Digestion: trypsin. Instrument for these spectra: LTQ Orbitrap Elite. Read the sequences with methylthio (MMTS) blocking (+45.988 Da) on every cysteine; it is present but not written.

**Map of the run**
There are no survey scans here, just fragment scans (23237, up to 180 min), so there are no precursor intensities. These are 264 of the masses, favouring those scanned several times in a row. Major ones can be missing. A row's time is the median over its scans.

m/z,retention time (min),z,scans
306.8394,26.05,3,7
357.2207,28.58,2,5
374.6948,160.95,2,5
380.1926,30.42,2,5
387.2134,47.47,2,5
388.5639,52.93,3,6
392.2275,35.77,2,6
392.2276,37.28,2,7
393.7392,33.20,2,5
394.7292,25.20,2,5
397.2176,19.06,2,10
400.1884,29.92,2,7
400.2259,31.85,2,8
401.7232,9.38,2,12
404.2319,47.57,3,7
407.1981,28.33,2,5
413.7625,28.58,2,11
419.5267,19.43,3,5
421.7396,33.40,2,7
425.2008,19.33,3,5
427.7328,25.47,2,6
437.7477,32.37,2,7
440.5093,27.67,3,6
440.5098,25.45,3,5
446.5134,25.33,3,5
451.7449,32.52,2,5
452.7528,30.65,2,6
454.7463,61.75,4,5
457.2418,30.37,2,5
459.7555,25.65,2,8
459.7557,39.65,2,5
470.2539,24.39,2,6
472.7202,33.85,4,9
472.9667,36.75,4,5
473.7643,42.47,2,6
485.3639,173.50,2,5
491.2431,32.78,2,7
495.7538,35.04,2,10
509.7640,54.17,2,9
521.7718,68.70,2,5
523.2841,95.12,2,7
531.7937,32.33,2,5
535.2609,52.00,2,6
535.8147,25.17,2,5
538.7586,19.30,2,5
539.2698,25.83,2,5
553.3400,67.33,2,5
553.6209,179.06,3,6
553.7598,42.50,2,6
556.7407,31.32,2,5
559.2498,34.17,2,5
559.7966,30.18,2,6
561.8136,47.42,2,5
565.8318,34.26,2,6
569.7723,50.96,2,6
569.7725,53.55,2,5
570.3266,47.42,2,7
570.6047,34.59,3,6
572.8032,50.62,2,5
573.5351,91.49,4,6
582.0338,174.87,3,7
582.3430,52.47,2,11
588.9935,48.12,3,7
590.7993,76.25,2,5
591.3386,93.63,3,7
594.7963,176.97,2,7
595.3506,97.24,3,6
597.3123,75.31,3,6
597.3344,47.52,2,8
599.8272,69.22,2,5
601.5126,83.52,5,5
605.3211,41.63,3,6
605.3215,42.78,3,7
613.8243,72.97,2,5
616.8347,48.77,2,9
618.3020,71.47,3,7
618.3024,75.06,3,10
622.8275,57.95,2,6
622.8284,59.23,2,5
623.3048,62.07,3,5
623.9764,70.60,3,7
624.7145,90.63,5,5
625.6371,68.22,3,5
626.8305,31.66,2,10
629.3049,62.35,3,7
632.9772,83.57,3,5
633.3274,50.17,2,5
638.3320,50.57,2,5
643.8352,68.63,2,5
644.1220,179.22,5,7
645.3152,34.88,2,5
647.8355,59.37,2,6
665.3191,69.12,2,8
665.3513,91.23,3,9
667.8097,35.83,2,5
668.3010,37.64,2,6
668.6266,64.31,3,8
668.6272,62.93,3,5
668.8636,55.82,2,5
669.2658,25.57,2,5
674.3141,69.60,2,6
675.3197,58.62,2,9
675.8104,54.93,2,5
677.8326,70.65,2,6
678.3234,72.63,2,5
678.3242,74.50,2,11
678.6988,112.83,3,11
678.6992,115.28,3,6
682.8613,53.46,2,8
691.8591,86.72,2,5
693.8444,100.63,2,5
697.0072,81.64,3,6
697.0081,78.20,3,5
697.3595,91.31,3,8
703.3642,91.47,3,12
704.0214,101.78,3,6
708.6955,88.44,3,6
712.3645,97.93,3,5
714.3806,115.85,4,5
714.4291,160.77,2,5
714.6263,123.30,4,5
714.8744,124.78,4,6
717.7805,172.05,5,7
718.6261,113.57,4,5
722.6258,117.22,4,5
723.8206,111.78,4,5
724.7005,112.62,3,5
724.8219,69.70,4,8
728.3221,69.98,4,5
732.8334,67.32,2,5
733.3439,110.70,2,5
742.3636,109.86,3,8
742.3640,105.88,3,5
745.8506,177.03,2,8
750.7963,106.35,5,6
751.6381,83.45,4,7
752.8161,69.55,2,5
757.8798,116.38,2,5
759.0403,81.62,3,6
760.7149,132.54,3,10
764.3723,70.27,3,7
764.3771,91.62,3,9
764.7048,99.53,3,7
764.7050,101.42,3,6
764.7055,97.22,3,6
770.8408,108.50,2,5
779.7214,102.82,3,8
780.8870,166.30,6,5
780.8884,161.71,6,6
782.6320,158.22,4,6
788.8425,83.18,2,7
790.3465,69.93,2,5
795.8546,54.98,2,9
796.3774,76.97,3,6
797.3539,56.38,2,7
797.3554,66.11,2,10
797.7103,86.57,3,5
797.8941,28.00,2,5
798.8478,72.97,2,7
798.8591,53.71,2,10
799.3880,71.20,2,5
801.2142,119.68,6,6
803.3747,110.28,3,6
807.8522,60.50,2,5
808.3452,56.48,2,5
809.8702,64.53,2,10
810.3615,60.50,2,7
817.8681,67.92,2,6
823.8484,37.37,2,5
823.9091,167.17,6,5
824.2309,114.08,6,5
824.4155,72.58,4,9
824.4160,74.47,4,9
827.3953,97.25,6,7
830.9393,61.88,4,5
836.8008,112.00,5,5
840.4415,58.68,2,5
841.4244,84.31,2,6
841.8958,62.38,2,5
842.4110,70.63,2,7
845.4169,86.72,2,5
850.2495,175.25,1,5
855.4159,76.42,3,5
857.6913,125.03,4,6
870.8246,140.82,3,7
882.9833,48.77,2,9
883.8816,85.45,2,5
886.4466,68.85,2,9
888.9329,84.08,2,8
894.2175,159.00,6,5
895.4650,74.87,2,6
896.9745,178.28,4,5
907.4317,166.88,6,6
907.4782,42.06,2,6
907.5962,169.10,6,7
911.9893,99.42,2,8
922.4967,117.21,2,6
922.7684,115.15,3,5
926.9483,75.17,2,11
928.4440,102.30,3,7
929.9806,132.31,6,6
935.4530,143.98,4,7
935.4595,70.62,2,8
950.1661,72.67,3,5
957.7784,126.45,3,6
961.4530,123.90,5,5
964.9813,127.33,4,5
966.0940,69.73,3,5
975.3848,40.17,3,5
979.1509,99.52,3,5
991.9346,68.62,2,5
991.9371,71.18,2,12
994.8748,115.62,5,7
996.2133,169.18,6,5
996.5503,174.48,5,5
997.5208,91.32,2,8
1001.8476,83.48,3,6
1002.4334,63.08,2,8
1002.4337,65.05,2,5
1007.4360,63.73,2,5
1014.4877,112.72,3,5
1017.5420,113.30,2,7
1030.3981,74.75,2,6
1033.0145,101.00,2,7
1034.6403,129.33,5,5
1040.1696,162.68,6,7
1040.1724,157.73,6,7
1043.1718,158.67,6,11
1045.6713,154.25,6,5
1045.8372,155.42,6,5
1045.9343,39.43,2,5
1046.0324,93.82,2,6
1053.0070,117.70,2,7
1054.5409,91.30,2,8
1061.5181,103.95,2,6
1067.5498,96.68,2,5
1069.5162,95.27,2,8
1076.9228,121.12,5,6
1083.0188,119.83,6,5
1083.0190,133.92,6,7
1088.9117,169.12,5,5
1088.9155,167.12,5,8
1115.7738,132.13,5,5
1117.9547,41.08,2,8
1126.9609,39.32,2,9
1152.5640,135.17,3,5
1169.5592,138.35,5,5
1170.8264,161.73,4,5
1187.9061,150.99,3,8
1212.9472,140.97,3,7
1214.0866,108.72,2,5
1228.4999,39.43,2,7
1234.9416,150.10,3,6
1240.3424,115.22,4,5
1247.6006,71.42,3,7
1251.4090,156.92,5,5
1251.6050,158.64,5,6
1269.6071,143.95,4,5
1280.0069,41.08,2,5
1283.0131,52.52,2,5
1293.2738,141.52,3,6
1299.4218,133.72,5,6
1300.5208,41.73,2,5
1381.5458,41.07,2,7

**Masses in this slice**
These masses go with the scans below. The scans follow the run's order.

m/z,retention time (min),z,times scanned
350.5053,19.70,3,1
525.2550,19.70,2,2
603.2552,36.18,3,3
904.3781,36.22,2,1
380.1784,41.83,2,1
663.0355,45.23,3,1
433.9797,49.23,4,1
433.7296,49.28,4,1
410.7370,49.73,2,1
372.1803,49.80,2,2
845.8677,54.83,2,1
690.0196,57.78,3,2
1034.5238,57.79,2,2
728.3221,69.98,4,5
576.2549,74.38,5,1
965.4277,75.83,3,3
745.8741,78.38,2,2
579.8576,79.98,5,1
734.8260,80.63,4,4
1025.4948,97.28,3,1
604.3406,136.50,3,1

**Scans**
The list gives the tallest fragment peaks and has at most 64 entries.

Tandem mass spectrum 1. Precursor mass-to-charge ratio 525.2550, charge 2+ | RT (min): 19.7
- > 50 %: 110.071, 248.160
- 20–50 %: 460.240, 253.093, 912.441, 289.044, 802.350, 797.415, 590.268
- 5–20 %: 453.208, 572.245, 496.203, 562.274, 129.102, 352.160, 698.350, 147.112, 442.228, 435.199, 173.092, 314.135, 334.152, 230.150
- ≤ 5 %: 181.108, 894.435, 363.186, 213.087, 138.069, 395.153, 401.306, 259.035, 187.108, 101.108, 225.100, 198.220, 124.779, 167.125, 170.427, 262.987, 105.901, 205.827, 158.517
Peak annotations: y1 (147.11), y2 (248.16), y3 (363.19), y4 (460.24), y6 (698.35), y7 (797.42), y8 (912.44), b2 (253.09), b3 (352.16), b4 (453.21), b5 (590.27), b7 (802.35), y1-18 (129.10), y2-18 (230.15), y4-18 (442.23), y8-18 (894.44), b3-18 (334.15), b4-18 (435.20), a2 (225.10), a5 (562.27), PD internal (213.09), PDT internal (314.14), imm. K (101.11), imm. H (110.07)
Hits:
  HDVTHPDTK, probability 99%

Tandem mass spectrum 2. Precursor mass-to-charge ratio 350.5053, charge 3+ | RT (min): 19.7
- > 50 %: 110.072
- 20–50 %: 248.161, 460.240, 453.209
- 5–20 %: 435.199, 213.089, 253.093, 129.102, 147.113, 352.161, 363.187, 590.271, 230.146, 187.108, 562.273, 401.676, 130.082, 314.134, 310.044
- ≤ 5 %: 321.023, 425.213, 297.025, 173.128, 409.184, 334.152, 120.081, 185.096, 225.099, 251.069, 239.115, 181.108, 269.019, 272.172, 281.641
The same neutral mass as scan 1, at another charge and at about the same time. Shared peaks include that scan's b2, b3, b4, b5, y1, y2, y3 and y4.
Peak annotations: y1 (147.11), y2 (248.16), y3 (363.19), y4 (460.24), b2 (253.09), b3 (352.16), b4 (453.21), b5 (590.27), b7(2+) (401.68), y1-18 (129.10), b3-18 (334.15), b4-18 (435.20), a2 (225.10), a4 (425.21), a5 (562.27), TH internal (239.12), PDT internal (314.13), imm. H (110.07)
Hits:
  HDVTHPDTK, probability 99%

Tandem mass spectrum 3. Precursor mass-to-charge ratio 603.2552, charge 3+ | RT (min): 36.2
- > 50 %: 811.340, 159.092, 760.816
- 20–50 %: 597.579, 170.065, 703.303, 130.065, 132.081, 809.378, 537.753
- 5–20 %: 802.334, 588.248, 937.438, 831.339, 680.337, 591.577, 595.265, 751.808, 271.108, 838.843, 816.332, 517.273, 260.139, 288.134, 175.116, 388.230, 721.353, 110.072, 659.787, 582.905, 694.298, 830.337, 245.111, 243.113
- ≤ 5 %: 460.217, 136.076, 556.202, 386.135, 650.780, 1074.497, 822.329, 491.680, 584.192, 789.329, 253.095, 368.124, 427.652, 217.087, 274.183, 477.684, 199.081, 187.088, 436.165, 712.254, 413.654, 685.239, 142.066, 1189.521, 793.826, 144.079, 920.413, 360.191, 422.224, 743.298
Peak annotations: y1 (175.12), y3 (388.23), y4 (517.27), y5 (680.34), y6 (809.38), y7 (937.44), y8 (1074.50), y8(2+) (537.75), y9 (1189.52), y9(2+) (595.27), y10(2+) (659.79), y11(2+) (703.30), y12(2+) (760.82), y13(2+) (811.34), b2 (288.13), b7(2+) (436.17), y7-17 (920.41), y7-18(2+) (460.22), y10-18(2+) (650.78), y11-18(2+) (694.30), y12-18(2+) (751.81), y13-18(2+) (802.33), b8-17(2+) (491.68), b9-17(2+) (556.20), a2 (260.14), precursor-17(3+) (597.58), DH internal (253.10), imm. H (110.07), imm. Y (136.08), imm. W (159.09)
Hits:
  WTDSEDHQEYENVR, probability 99%

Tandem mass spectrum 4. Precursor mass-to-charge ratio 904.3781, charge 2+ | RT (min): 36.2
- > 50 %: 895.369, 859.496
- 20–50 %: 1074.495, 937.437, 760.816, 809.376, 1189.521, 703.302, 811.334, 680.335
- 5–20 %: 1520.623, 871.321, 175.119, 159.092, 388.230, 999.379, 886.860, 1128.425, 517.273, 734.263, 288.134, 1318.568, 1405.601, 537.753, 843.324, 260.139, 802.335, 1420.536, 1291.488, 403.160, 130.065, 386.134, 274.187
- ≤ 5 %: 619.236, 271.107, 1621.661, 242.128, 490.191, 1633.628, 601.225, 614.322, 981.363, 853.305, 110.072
Same neutral mass as scan 3, in a different charge state and at about the same time. Shared peaks include scan 3's y6, y7, y8, y8(2+), y9, y11(2+), y12(2+) and y13(2+).
Peak annotations: y1 (175.12), y2 (274.19), y3 (388.23), y4 (517.27), y5 (680.34), y6 (809.38), y7 (937.44), y8 (1074.50), y8(2+) (537.75), y9 (1189.52), y10 (1318.57), y11 (1405.60), y11(2+) (703.30), y12 (1520.62), y12(2+) (760.82), y13 (1621.66), y13(2+) (811.33), b2 (288.13), b3 (403.16), b4 (490.19), b5 (619.24), b6 (734.26), b7 (871.32), b8 (999.38), b9 (1128.43), b10 (1291.49), b11 (1420.54), b13 (1633.63), y13-18(2+) (802.34), b5-18 (601.23), b7-18 (853.31), b8-18 (981.36), a2 (260.14), a7 (843.32), precursor-18(2+) (895.37), imm. H (110.07), imm. W (159.09)
Hits:
  WTDSEDHQEYENVR, probability 99%

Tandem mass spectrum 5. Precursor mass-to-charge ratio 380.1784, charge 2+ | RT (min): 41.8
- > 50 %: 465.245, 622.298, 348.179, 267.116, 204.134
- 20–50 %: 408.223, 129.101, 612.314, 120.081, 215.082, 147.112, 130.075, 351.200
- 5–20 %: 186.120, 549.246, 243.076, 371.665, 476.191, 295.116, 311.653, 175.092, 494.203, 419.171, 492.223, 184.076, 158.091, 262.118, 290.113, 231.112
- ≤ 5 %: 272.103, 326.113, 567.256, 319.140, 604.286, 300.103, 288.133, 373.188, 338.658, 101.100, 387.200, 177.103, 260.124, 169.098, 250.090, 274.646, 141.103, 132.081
Peak annotations: y1 (147.11), y2 (204.13), y3 (351.20), y4 (408.22), y5 (465.25), y6 (612.31), y1-18 (129.10), b2-64 (231.11), b3-64 (288.13), b5-64 (492.22), b6-64 (549.25), a2 (267.12), precursor-64(2+) (348.18), precursor-17(2+) (371.67), FGG internal (262.12), GGFG internal (319.14), imm. F (120.08)
Hits:
  M[+15.9949]FGGFGK, probability 99%

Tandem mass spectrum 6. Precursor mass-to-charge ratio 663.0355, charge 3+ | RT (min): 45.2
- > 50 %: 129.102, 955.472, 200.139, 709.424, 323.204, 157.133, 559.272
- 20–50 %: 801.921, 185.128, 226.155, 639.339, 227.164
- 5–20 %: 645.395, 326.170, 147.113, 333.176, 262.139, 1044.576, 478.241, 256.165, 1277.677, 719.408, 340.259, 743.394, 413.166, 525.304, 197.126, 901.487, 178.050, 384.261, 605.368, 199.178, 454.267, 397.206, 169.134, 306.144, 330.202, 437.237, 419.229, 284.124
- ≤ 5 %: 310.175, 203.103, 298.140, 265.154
Peak annotations: y1 (147.11), y2 (262.14), y3 (333.18), y5 (559.27), y7 (743.39), y9 (955.47), y9(2+) (478.24), y12 (1277.68), y12(2+) (639.34), y15(2+) (801.92), y17(2+) (901.49), b2 (185.13), b3 (256.17), b4 (384.26), b7 (709.42), y1-18 (129.10), a2 (157.13), AK internal (200.14), KP internal (226.16), PDA internal (284.12), PEA internal (298.14), PVE internal (326.17), PDAI internal (397.21), PEAD internal (413.17), KPVE internal (454.27)
Hits:
  AIAKPVEPPKPDAIPEADK at M+1, probability 99%

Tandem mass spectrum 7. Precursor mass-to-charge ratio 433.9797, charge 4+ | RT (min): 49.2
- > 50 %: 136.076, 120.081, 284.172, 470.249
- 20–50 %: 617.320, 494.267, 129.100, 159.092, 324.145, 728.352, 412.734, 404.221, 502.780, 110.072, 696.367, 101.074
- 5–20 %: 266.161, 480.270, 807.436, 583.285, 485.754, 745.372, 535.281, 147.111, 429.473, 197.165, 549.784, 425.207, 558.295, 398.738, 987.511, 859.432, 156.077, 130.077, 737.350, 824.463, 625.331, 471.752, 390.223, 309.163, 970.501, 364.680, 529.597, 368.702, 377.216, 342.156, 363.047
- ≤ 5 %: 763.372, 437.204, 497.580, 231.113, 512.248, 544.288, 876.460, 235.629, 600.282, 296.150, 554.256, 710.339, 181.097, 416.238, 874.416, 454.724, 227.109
Peak annotations: y1 (147.11), y2 (284.17), y3 (470.25), y3(2+) (235.63), y4 (617.32), y4(2+) (309.16), y5 (745.37), y6(2+) (454.72), y11(3+) (497.58), b6(2+) (377.22), b7 (824.46), b7(2+) (412.73), b8(2+) (494.27), b9(2+) (558.30), y2-18 (266.16), y5-17 (728.35), y5-17(2+) (364.68), y11-17(2+) (737.35), b6-17(2+) (368.70), b7-17 (807.44), b7-17(2+) (404.22), b8-17 (970.50), b8-17(2+) (485.75), b9-17(2+) (549.78), precursor-17(4+) (429.47), WH-28 internal (296.15), WH internal (324.15), ERPE internal (512.25), imm. H (110.07), imm. F (120.08), imm. Y (136.08), imm. W (159.09)
Hits:
  KIERPEAYQFWHK at M+1, probability 99%

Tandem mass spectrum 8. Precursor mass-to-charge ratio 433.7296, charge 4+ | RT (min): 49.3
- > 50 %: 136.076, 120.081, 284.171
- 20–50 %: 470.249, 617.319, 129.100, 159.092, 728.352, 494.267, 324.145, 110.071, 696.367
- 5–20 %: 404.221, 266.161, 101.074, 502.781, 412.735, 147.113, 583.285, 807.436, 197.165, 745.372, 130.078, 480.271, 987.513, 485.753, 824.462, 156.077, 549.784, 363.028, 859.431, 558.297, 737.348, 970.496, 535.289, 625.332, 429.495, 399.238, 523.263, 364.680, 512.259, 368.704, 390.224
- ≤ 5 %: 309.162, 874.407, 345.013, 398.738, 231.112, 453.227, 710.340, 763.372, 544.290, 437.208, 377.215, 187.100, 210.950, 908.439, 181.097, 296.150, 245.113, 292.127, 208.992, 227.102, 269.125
Peak annotations: y1 (147.11), y2 (284.17), y3 (470.25), y4 (617.32), y4(2+) (309.16), y5 (745.37), y6 (908.44), b6(2+) (377.22), b7 (824.46), b7(2+) (412.74), b8 (987.51), b8(2+) (494.27), b9(2+) (558.30), y2-18 (266.16), y3-17 (453.23), y5-17 (728.35), y5-17(2+) (364.68), y11-17(2+) (737.35), b6-17(2+) (368.70), b7-17 (807.44), b7-17(2+) (404.22), b8-17 (970.50), b8-17(2+) (485.75), b9-17(2+) (549.78), PE internal (227.10), YQ internal (292.13), WH-28 internal (296.15), WH internal (324.15), IER internal (399.24), imm. H (110.07), imm. F (120.08), imm. Y (136.08), imm. W (159.09)
Hits:
  KIERPEAYQFWHK, probability 99%

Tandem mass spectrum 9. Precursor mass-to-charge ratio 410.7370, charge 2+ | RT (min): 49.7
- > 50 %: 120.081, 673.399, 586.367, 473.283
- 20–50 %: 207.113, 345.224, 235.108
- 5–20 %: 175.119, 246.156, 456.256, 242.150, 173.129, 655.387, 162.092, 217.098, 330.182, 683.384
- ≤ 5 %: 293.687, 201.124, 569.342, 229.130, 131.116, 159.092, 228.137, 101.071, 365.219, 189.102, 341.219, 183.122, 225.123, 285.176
Peak annotations: y1 (175.12), y2 (246.16), y3 (345.22), y4 (473.28), y5 (586.37), y5(2+) (293.69), y6 (673.40), b2 (235.11), y2-17 (229.13), y4-17 (456.26), y5-17 (569.34), y5-17(2+) (285.18), y6-18 (655.39), b2-18 (217.10), b3-18 (330.18), a2 (207.11), SL-28 internal (173.13), SL internal (201.12), LQ internal (242.15), LQV internal (341.22), imm. Q (101.07), imm. F (120.08)
Hits:
  FSLQVAR, probability 99%

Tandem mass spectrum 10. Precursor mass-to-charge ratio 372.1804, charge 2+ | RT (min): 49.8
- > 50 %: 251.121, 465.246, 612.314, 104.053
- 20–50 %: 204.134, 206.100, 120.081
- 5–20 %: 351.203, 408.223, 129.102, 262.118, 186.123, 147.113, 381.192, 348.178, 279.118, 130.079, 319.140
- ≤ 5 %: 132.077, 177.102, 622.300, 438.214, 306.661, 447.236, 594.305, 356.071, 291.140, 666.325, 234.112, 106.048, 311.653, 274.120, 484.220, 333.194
Against scan 5, this peptide measures about 16.00 Da lighter. Recurring here: that scan's y1, y2, y3, y4, y5 and y6.
Peak annotations: y1 (147.11), y2 (204.13), y3 (351.20), y4 (408.22), y5 (465.25), y6 (612.31), y6(2+) (306.66), b2 (279.12), y1-18 (129.10), y2-18 (186.12), y3-18 (333.19), a2 (251.12), FGG internal (262.12), GGFG internal (319.14), imm. M (104.05), imm. F (120.08)
Hits:
  MFGGFGK, probability 99%

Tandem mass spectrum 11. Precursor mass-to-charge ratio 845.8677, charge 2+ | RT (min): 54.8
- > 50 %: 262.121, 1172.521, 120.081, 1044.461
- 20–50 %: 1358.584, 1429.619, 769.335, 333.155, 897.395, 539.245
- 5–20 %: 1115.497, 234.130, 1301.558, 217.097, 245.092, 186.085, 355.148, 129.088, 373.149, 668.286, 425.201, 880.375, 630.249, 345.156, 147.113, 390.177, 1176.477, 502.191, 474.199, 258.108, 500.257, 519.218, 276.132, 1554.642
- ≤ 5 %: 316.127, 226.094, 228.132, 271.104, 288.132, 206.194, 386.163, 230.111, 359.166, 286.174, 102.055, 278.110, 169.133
Peak annotations: y1 (147.11), y3 (425.20), y4 (539.25), y5 (668.29), y6 (769.34), y7 (897.40), y8 (1044.46), y9 (1115.50), y10 (1172.52), y11 (1301.56), y12 (1358.58), b2 (262.12), b3 (333.16), b4 (390.18), b5 (519.22), y7-17 (880.38), b2-17 (245.09), b3-17 (316.13), b4-17 (373.15), b5-17 (502.19), b7-17 (630.25), QT internal (230.11), AGE internal (258.11), FQ internal (276.13), NY internal (278.11), imm. E (102.06), imm. F (120.08)
Hits:
  FNAGEGAFQTENYDK, probability 98%

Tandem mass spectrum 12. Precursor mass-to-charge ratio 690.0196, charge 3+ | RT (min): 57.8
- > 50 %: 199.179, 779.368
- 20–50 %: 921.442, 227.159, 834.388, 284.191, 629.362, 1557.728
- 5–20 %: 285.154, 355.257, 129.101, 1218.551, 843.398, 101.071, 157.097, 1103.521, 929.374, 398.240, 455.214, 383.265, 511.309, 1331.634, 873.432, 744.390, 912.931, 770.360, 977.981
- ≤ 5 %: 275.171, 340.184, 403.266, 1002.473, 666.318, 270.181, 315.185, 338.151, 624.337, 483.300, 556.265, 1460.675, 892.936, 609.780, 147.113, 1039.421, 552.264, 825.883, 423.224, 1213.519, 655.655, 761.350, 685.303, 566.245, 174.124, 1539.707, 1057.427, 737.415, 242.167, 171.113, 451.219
Peak annotations: y1 (147.11), y2 (275.17), y3 (403.27), y5 (629.36), y5(2+) (315.19), y6 (744.39), y7 (873.43), y8 (1002.47), y9 (1103.52), y9(2+) (552.26), y10 (1218.55), y10(2+) (609.78), y11 (1331.63), y11(2+) (666.32), y12 (1460.68), y13 (1557.73), y13(2+) (779.37), y14(2+) (843.40), y15(2+) (892.94), y16(2+) (921.44), y17(2+) (977.98), b4 (383.27), b7 (737.42), y1-18 (129.10), y13-18 (1539.71), y13-18(2+) (770.36), y14-18(2+) (834.39), y16-17(2+) (912.93), a2 (199.18), GV internal (157.10), IG internal (171.11), IGV internal (270.18), GVQ internal (285.15), PEI internal (340.18), IGVQ internal (398.24), PEID internal (455.21), PEIDT internal (556.27), PEIDTE internal (685.30), imm. Q (101.07)
Hits:
  LIGVQPEIDTEEDPEKQK, probability 99%

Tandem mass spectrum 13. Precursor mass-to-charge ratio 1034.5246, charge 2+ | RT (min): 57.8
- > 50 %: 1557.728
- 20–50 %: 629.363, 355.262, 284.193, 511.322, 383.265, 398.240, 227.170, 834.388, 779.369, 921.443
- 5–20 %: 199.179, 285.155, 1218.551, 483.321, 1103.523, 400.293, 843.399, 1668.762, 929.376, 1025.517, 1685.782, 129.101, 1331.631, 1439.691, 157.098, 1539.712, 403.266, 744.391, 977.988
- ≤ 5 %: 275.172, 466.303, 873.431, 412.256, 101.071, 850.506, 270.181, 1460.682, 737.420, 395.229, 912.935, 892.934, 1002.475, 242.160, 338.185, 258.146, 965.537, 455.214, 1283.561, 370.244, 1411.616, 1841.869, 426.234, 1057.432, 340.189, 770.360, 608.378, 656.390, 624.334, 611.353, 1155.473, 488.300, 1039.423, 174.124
The same neutral mass as scan 12, at another charge and at about the same time. The peaks in common include scan 12's y11, y12, y13, y13(2+), y14(2+), y15(2+), y16(2+) and y17(2+).
Peak annotations: y2 (275.17), y3 (403.27), y5 (629.36), y6 (744.39), y7 (873.43), y8 (1002.48), y9 (1103.52), y10 (1218.55), y11 (1331.63), y12 (1460.68), y13 (1557.73), y13(2+) (779.37), y14 (1685.78), y14(2+) (843.40), y15(2+) (892.93), y16 (1841.87), y16(2+) (921.44), y17(2+) (977.99), b4 (383.27), b5 (511.32), b6 (608.38), b7 (737.42), b8 (850.51), b9 (965.54), b13 (1439.69), y1-18 (129.10), y2-17 (258.15), y5-18 (611.35), y13-18 (1539.71), y13-18(2+) (770.36), y14-17 (1668.76), y14-18(2+) (834.39), y16-17(2+) (912.94), a2 (199.18), precursor-18(2+) (1025.52), GV internal (157.10), IGV internal (270.18), GVQ internal (285.16), PEI internal (340.19), IGVQ internal (398.24), PEID internal (455.21), imm. Q (101.07)
Hits:
  LIGVQPEIDTEEDPEKQK, probability 99%

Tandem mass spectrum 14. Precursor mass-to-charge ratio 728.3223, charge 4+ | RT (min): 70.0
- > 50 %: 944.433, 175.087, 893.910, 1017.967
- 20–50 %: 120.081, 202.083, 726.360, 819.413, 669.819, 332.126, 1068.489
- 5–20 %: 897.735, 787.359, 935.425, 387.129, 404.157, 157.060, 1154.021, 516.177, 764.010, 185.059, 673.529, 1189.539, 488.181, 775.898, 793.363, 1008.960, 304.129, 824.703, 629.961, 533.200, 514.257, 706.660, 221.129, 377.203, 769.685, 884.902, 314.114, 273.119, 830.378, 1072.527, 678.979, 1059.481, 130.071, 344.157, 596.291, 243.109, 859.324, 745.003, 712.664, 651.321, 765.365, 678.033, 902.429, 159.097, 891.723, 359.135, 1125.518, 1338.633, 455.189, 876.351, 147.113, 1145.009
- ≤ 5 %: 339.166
Peak annotations: y1 (147.11), y3 (377.20), y4 (514.26), y5 (651.32), y6 (765.37), y7 (902.43), y9 (1072.53), y11 (1338.63), y11(2+) (669.82), y12(2+) (726.36), y13(2+) (775.90), y14(2+) (819.41), y15(2+) (893.91), y16(2+) (944.43), y16(3+) (629.96), y17(2+) (1017.97), y17(3+) (678.98), y18(2+) (1068.49), y18(3+) (712.66), y19(2+) (1125.52), y20(2+) (1154.02), y20(3+) (769.69), y21(2+) (1189.54), y21(3+) (793.36), b2 (202.08), b3 (404.16), b4 (533.20), b8 (876.35), y15-18(2+) (884.90), y16-18(2+) (935.43), y17-18(2+) (1008.96), y18-18(2+) (1059.48), y20-18(2+) (1145.01), b3-17 (387.13), b4-17 (516.18), b8-17 (859.32), AGN internal (243.11), GNT internal (273.12), W[+15.9949]E-28 internal (304.13), W[+15.9949]E-18 internal (314.11), W[+15.9949]E internal (332.13), AGNT internal (344.16), imm. F (120.08)
Hits:
  SNW[+15.9949]EAGNTFTCSVLHEGLHNHHTEK, probability 90%

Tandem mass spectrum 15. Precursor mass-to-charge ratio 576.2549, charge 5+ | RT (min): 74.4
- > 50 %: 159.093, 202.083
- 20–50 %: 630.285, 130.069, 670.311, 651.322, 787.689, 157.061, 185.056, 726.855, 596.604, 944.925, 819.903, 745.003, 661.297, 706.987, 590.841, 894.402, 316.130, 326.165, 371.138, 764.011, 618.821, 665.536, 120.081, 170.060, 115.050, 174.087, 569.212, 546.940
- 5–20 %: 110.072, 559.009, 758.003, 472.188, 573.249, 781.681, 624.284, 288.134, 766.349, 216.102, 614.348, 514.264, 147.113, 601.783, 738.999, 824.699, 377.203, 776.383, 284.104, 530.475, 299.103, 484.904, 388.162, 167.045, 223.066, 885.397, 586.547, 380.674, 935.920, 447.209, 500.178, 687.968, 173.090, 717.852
Relative to scan 14, this peptide measures about 33.02 Da lighter. Recurring here: that scan's b2, y1, y3, y4 and y5.
Peak annotations: y1 (147.11), y3 (377.20), y4 (514.26), y5 (651.32), y5(2+) (326.17), y7 (885.40), y12(2+) (717.85), y16(2+) (935.92), y16(3+) (624.28), y18(3+) (706.99), y19(3+) (745.00), y20(3+) (764.01), y21(3+) (787.69), b2 (202.08), b3 (388.16), y2-17(2+) (130.07), b2-17 (185.06), b3-17 (371.14), b4-17 (500.18), a2 (174.09), WE-28 internal (288.13), WE internal (316.13), imm. H (110.07), imm. F (120.08), imm. W (159.09)
Hits:
  SNWEAGNTFTCSVLHEGLHN[-17.0265]HHTEK, probability 70%

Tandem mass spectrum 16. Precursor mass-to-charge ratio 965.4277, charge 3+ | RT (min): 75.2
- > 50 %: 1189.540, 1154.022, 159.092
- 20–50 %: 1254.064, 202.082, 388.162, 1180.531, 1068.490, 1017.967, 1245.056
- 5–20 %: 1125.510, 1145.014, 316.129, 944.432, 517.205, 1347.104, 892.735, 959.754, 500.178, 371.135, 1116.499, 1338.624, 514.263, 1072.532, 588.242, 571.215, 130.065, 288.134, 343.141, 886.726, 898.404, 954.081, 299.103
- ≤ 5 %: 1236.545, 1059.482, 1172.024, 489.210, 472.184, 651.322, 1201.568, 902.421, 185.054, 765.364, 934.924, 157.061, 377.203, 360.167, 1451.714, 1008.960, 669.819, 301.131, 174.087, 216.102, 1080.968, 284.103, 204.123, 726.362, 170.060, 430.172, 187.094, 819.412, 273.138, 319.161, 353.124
Compared with scan 14, this peptide measures about 16.00 Da lighter. The peaks in common include scan 14's y12(2+), y14(2+), y16(2+), y17(2+), y18(2+), y19(2+), y20(2+) and y21(2+). Shifted by that mass: that scan's b3 to 388.16, b4 to 517.21.
Peak annotations: y3 (377.20), y4 (514.26), y5 (651.32), y6 (765.36), y7 (902.42), y9 (1072.53), y10 (1201.57), y11 (1338.62), y11(2+) (669.82), y12 (1451.71), y12(2+) (726.36), y14(2+) (819.41), y16(2+) (944.43), y17(2+) (1017.97), y18(2+) (1068.49), y19(2+) (1125.51), y20(2+) (1154.02), y21(2+) (1189.54), y22(2+) (1254.06), y23(2+) (1347.10), y23(3+) (898.40), b2 (202.08), b3 (388.16), b4 (517.21), b5 (588.24), y17-18(2+) (1008.96), y18-18(2+) (1059.48), y19-18(2+) (1116.50), y20-18(2+) (1145.01), y21-18(2+) (1180.53), y22-18(2+) (1245.06), b2-17 (185.05), b3-17 (371.14), b4-17 (500.18), b5-17 (571.22), a2 (174.09), a3 (360.17), a4 (489.21), precursor-17(3+) (959.75), WE-28 internal (288.13), NW internal (301.13), WE internal (316.13), NWE internal (430.17), imm. W (159.09)
Hits:
  SNWEAGNTFTCSVLHEGLHNHHTEK, probability 99%

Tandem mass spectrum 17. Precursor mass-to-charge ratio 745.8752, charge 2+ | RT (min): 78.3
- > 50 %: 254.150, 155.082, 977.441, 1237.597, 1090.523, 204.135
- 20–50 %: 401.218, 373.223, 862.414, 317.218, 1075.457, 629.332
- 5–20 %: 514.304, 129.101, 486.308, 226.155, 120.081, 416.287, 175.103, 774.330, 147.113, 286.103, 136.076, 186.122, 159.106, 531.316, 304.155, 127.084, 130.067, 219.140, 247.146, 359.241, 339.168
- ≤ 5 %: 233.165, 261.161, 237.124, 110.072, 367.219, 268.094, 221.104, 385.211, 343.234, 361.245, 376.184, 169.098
Peak annotations: y1 (147.11), y2 (204.14), y3 (317.22), y4 (416.29), y5 (531.32), y8 (862.41), y9 (977.44), y10 (1090.52), y11 (1237.60), b2 (155.08), b3 (254.15), b4 (401.22), b5 (514.30), b6 (629.33), b10 (1075.46), y1-18 (129.10), y2-18 (186.12), a2 (127.08), a3 (226.16), a4 (373.22), a5 (486.31), FL-28 internal (233.17), VF internal (247.15), FL internal (261.16), FLD internal (376.18), DVIG internal (385.21), imm. F (120.08)
Hits:
  PGVFLDSEDDVIGK, probability 99%

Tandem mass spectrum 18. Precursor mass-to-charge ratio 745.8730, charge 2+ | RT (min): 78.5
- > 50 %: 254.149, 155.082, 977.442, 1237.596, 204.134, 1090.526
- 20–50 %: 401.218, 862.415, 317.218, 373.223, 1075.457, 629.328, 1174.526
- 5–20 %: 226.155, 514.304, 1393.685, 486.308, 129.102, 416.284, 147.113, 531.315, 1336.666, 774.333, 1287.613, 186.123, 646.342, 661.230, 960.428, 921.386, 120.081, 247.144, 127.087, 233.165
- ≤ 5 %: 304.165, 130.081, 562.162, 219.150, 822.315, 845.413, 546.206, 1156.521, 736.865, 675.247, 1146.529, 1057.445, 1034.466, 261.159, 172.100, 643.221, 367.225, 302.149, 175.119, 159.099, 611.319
The same precursor as scan 17 and at about the same time. Recurring here: that scan's y2, y3, y4, y5, y8, y9, y10 and y11.
Peak annotations: y1 (147.11), y2 (204.13), y3 (317.22), y4 (416.28), y5 (531.32), y6 (646.34), y8 (862.42), y9 (977.44), y10 (1090.53), y11 (1237.60), y12 (1336.67), y13 (1393.69), b2 (155.08), b3 (254.15), b4 (401.22), b5 (514.30), b6 (629.33), b9 (960.43), b10 (1075.46), b11 (1174.53), b12 (1287.61), y1-18 (129.10), y2-18 (186.12), b6-18 (611.32), b10-18 (1057.45), b11-18 (1156.52), a2 (127.09), a3 (226.16), a4 (373.22), a5 (486.31), a11 (1146.53), precursor-18(2+) (736.87), VF-28 internal (219.15), FL-28 internal (233.17), VF internal (247.14), FL internal (261.16), GVF internal (304.17), imm. F (120.08)
Hits:
  PGVFLDSEDDVIGK, probability 99%

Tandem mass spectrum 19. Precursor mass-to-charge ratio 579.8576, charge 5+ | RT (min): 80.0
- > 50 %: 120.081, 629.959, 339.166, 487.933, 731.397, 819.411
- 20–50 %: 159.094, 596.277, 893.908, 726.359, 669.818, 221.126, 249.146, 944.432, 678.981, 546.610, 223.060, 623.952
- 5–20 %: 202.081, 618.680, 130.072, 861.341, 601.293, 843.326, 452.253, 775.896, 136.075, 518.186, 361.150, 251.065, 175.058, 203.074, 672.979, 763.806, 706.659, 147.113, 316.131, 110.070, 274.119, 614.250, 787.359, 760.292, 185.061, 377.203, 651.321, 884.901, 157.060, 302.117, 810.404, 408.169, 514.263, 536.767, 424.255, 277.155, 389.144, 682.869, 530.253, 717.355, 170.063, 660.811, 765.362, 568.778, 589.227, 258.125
Relative to scan 16, this peptide measures about 0.99 Da heavier. The peaks in common include scan 16's y3, y4, y5, y6, y11(2+), y12(2+), y14(2+) and y16(2+). Shifted by that mass: that scan's b3 to 389.14, b4 to 518.19, b5 to 589.23.
Peak annotations: y1 (147.11), y3 (377.20), y4 (514.26), y5 (651.32), y6 (765.36), y9(2+) (536.77), y10(2+) (601.29), y11(2+) (669.82), y12(2+) (726.36), y13(2+) (775.90), y14(2+) (819.41), y14(3+) (546.61), y15(2+) (893.91), y15(3+) (596.28), y16(2+) (944.43), y16(3+) (629.96), y17(3+) (678.98), b3 (389.14), b4 (518.19), b5 (589.23), b7 (760.29), b8 (861.34), y11-18(2+) (660.81), y12-18(2+) (717.36), y14-18(2+) (810.40), y15-18(2+) (884.90), b8-18 (843.33), a3 (361.15), WE internal (316.13), imm. H (110.07), imm. F (120.08), imm. W (159.09)
Hits:
  SN[+0.9840]WEAGNTFTCSVLHEGLHNHHTEK, probability 80%

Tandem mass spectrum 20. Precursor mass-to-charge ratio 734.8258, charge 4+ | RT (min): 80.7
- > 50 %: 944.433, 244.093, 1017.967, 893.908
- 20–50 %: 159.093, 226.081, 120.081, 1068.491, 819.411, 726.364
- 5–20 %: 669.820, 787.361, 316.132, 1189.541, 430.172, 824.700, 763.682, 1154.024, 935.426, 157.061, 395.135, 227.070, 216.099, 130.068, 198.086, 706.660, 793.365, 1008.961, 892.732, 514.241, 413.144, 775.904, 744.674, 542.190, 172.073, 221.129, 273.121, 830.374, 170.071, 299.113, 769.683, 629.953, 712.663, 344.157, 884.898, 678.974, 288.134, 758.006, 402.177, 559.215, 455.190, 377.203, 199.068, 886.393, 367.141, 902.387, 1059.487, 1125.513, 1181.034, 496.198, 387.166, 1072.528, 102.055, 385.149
Against scan 16, the neutral mass is about 42.01 Da heavier. The peaks in common include scan 16's y12(2+), y14(2+), y16(2+), y17(2+), y18(2+), y19(2+), y20(2+) and y21(2+). Moved by the same mass: scan 16's b2 to 244.09, b3 to 430.17, b4 to 559.22.
Peak annotations: y3 (377.20), y9 (1072.53), y11(2+) (669.82), y12(2+) (726.36), y14(2+) (819.41), y15(2+) (893.91), y16(2+) (944.43), y16(3+) (629.95), y17(2+) (1017.97), y17(3+) (678.97), y18(2+) (1068.49), y18(3+) (712.66), y19(2+) (1125.51), y20(2+) (1154.02), y20(3+) (769.68), y21(2+) (1189.54), y21(3+) (793.37), b2 (244.09), b3 (430.17), b4 (559.22), y2-17(2+) (130.07), y15-18(2+) (884.90), y16-18(2+) (935.43), y17-18(2+) (1008.96), y18-18(2+) (1059.49), y21-17(2+) (1181.03), b2-18 (226.08), b3-17 (413.14), b4-17 (542.19), a1 (102.06), a2 (216.10), a3 (402.18), GN internal (172.07), GNT internal (273.12), AGNT internal (344.16), WEA internal (387.17), imm. F (120.08), imm. W (159.09)
Hits:
  [+42.0106]-SNWEAGNTFTCSVLHEGLHNHHTEK, probability 70%

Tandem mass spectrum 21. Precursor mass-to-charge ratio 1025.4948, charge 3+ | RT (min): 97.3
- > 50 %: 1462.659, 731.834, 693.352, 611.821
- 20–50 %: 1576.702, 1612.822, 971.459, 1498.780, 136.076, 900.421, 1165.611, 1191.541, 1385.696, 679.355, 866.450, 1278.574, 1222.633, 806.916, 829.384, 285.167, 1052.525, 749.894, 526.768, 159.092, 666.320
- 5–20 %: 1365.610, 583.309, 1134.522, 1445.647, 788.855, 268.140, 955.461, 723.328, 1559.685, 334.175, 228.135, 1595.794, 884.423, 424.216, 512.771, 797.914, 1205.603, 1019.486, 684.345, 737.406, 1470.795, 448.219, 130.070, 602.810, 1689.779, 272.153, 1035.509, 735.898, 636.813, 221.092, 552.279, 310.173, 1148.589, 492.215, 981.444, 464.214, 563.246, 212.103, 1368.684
Peak annotations: b2 (285.17), b7 (737.41), b8 (866.45), b9 (1052.53), b9(2+) (526.77), b10 (1165.61), b10(2+) (583.31), b11 (1222.63), b11(2+) (611.82), b2-17 (268.14), b9-17 (1035.51), b10-17 (1148.59), b11-17 (1205.60), b11-18(2+) (602.81), imm. Y (136.08), imm. W (159.09)
Hits:
  QRPGQGLEWIGMIHPNSGSSNYNEKFK, probability 55%

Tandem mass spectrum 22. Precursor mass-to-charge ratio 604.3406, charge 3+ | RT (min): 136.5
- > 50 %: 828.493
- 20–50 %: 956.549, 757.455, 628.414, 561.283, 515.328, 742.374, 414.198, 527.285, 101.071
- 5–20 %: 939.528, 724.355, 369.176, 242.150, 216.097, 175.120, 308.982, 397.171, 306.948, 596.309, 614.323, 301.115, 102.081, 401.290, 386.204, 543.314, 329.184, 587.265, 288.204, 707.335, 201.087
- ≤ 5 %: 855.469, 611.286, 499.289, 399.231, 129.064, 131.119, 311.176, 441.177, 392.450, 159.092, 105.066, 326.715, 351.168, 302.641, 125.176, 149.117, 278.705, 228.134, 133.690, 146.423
Peak annotations: y1 (175.12), y2 (288.20), y3 (401.29), y4 (515.33), y5 (628.41), y6 (757.46), y7 (828.49), y8 (956.55), b3 (301.12), b4 (414.20), b5 (527.29), b6 (614.32), b7 (742.37), b8 (855.47), y8-17 (939.53), b4-17 (397.17), b6-18 (596.31), b7-18 (724.36), a1 (101.07), a2 (216.10), a4 (386.20), a5 (499.29), AE internal (201.09), IN internal (228.13), QL internal (242.15), ISQ internal (329.18)
Hits:
  QDGIISQLQAEINLLR, probability 99%

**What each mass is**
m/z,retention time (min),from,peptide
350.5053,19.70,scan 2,HDVTHPDTK
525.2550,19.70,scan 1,HDVTHPDTK
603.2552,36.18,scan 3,WTDSEDHQEYENVR
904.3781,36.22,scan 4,WTDSEDHQEYENVR
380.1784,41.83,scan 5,M[+15.9949]FGGFGK
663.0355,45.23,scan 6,AIAKPVEPPKPDAIPEADK at M+1
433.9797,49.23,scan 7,KIERPEAYQFWHK at M+1
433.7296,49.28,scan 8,KIERPEAYQFWHK
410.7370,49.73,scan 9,FSLQVAR
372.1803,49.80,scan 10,MFGGFGK
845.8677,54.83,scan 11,FNAGEGAFQTENYDK
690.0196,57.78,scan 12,LIGVQPEIDTEEDPEKQK
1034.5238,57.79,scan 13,LIGVQPEIDTEEDPEKQK
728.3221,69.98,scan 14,SNW[+15.9949]EAGNTFTCSVLHEGLHNHHTEK
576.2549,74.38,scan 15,SNWEAGNTFTCSVLHEGLHN[-17.0265]HHTEK (uncertain)
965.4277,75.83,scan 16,SNWEAGNTFTCSVLHEGLHNHHTEK
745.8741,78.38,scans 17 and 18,PGVFLDSEDDVIGK
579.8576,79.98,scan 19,SN[+0.9840]WEAGNTFTCSVLHEGLHNHHTEK (uncertain)
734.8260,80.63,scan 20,[+42.0106]-SNWEAGNTFTCSVLHEGLHNHHTEK (uncertain)
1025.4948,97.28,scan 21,QRPGQGLEWIGMIHPNSGSSNYNEKFK (uncertain)
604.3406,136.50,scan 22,QDGIISQLQAEINLLR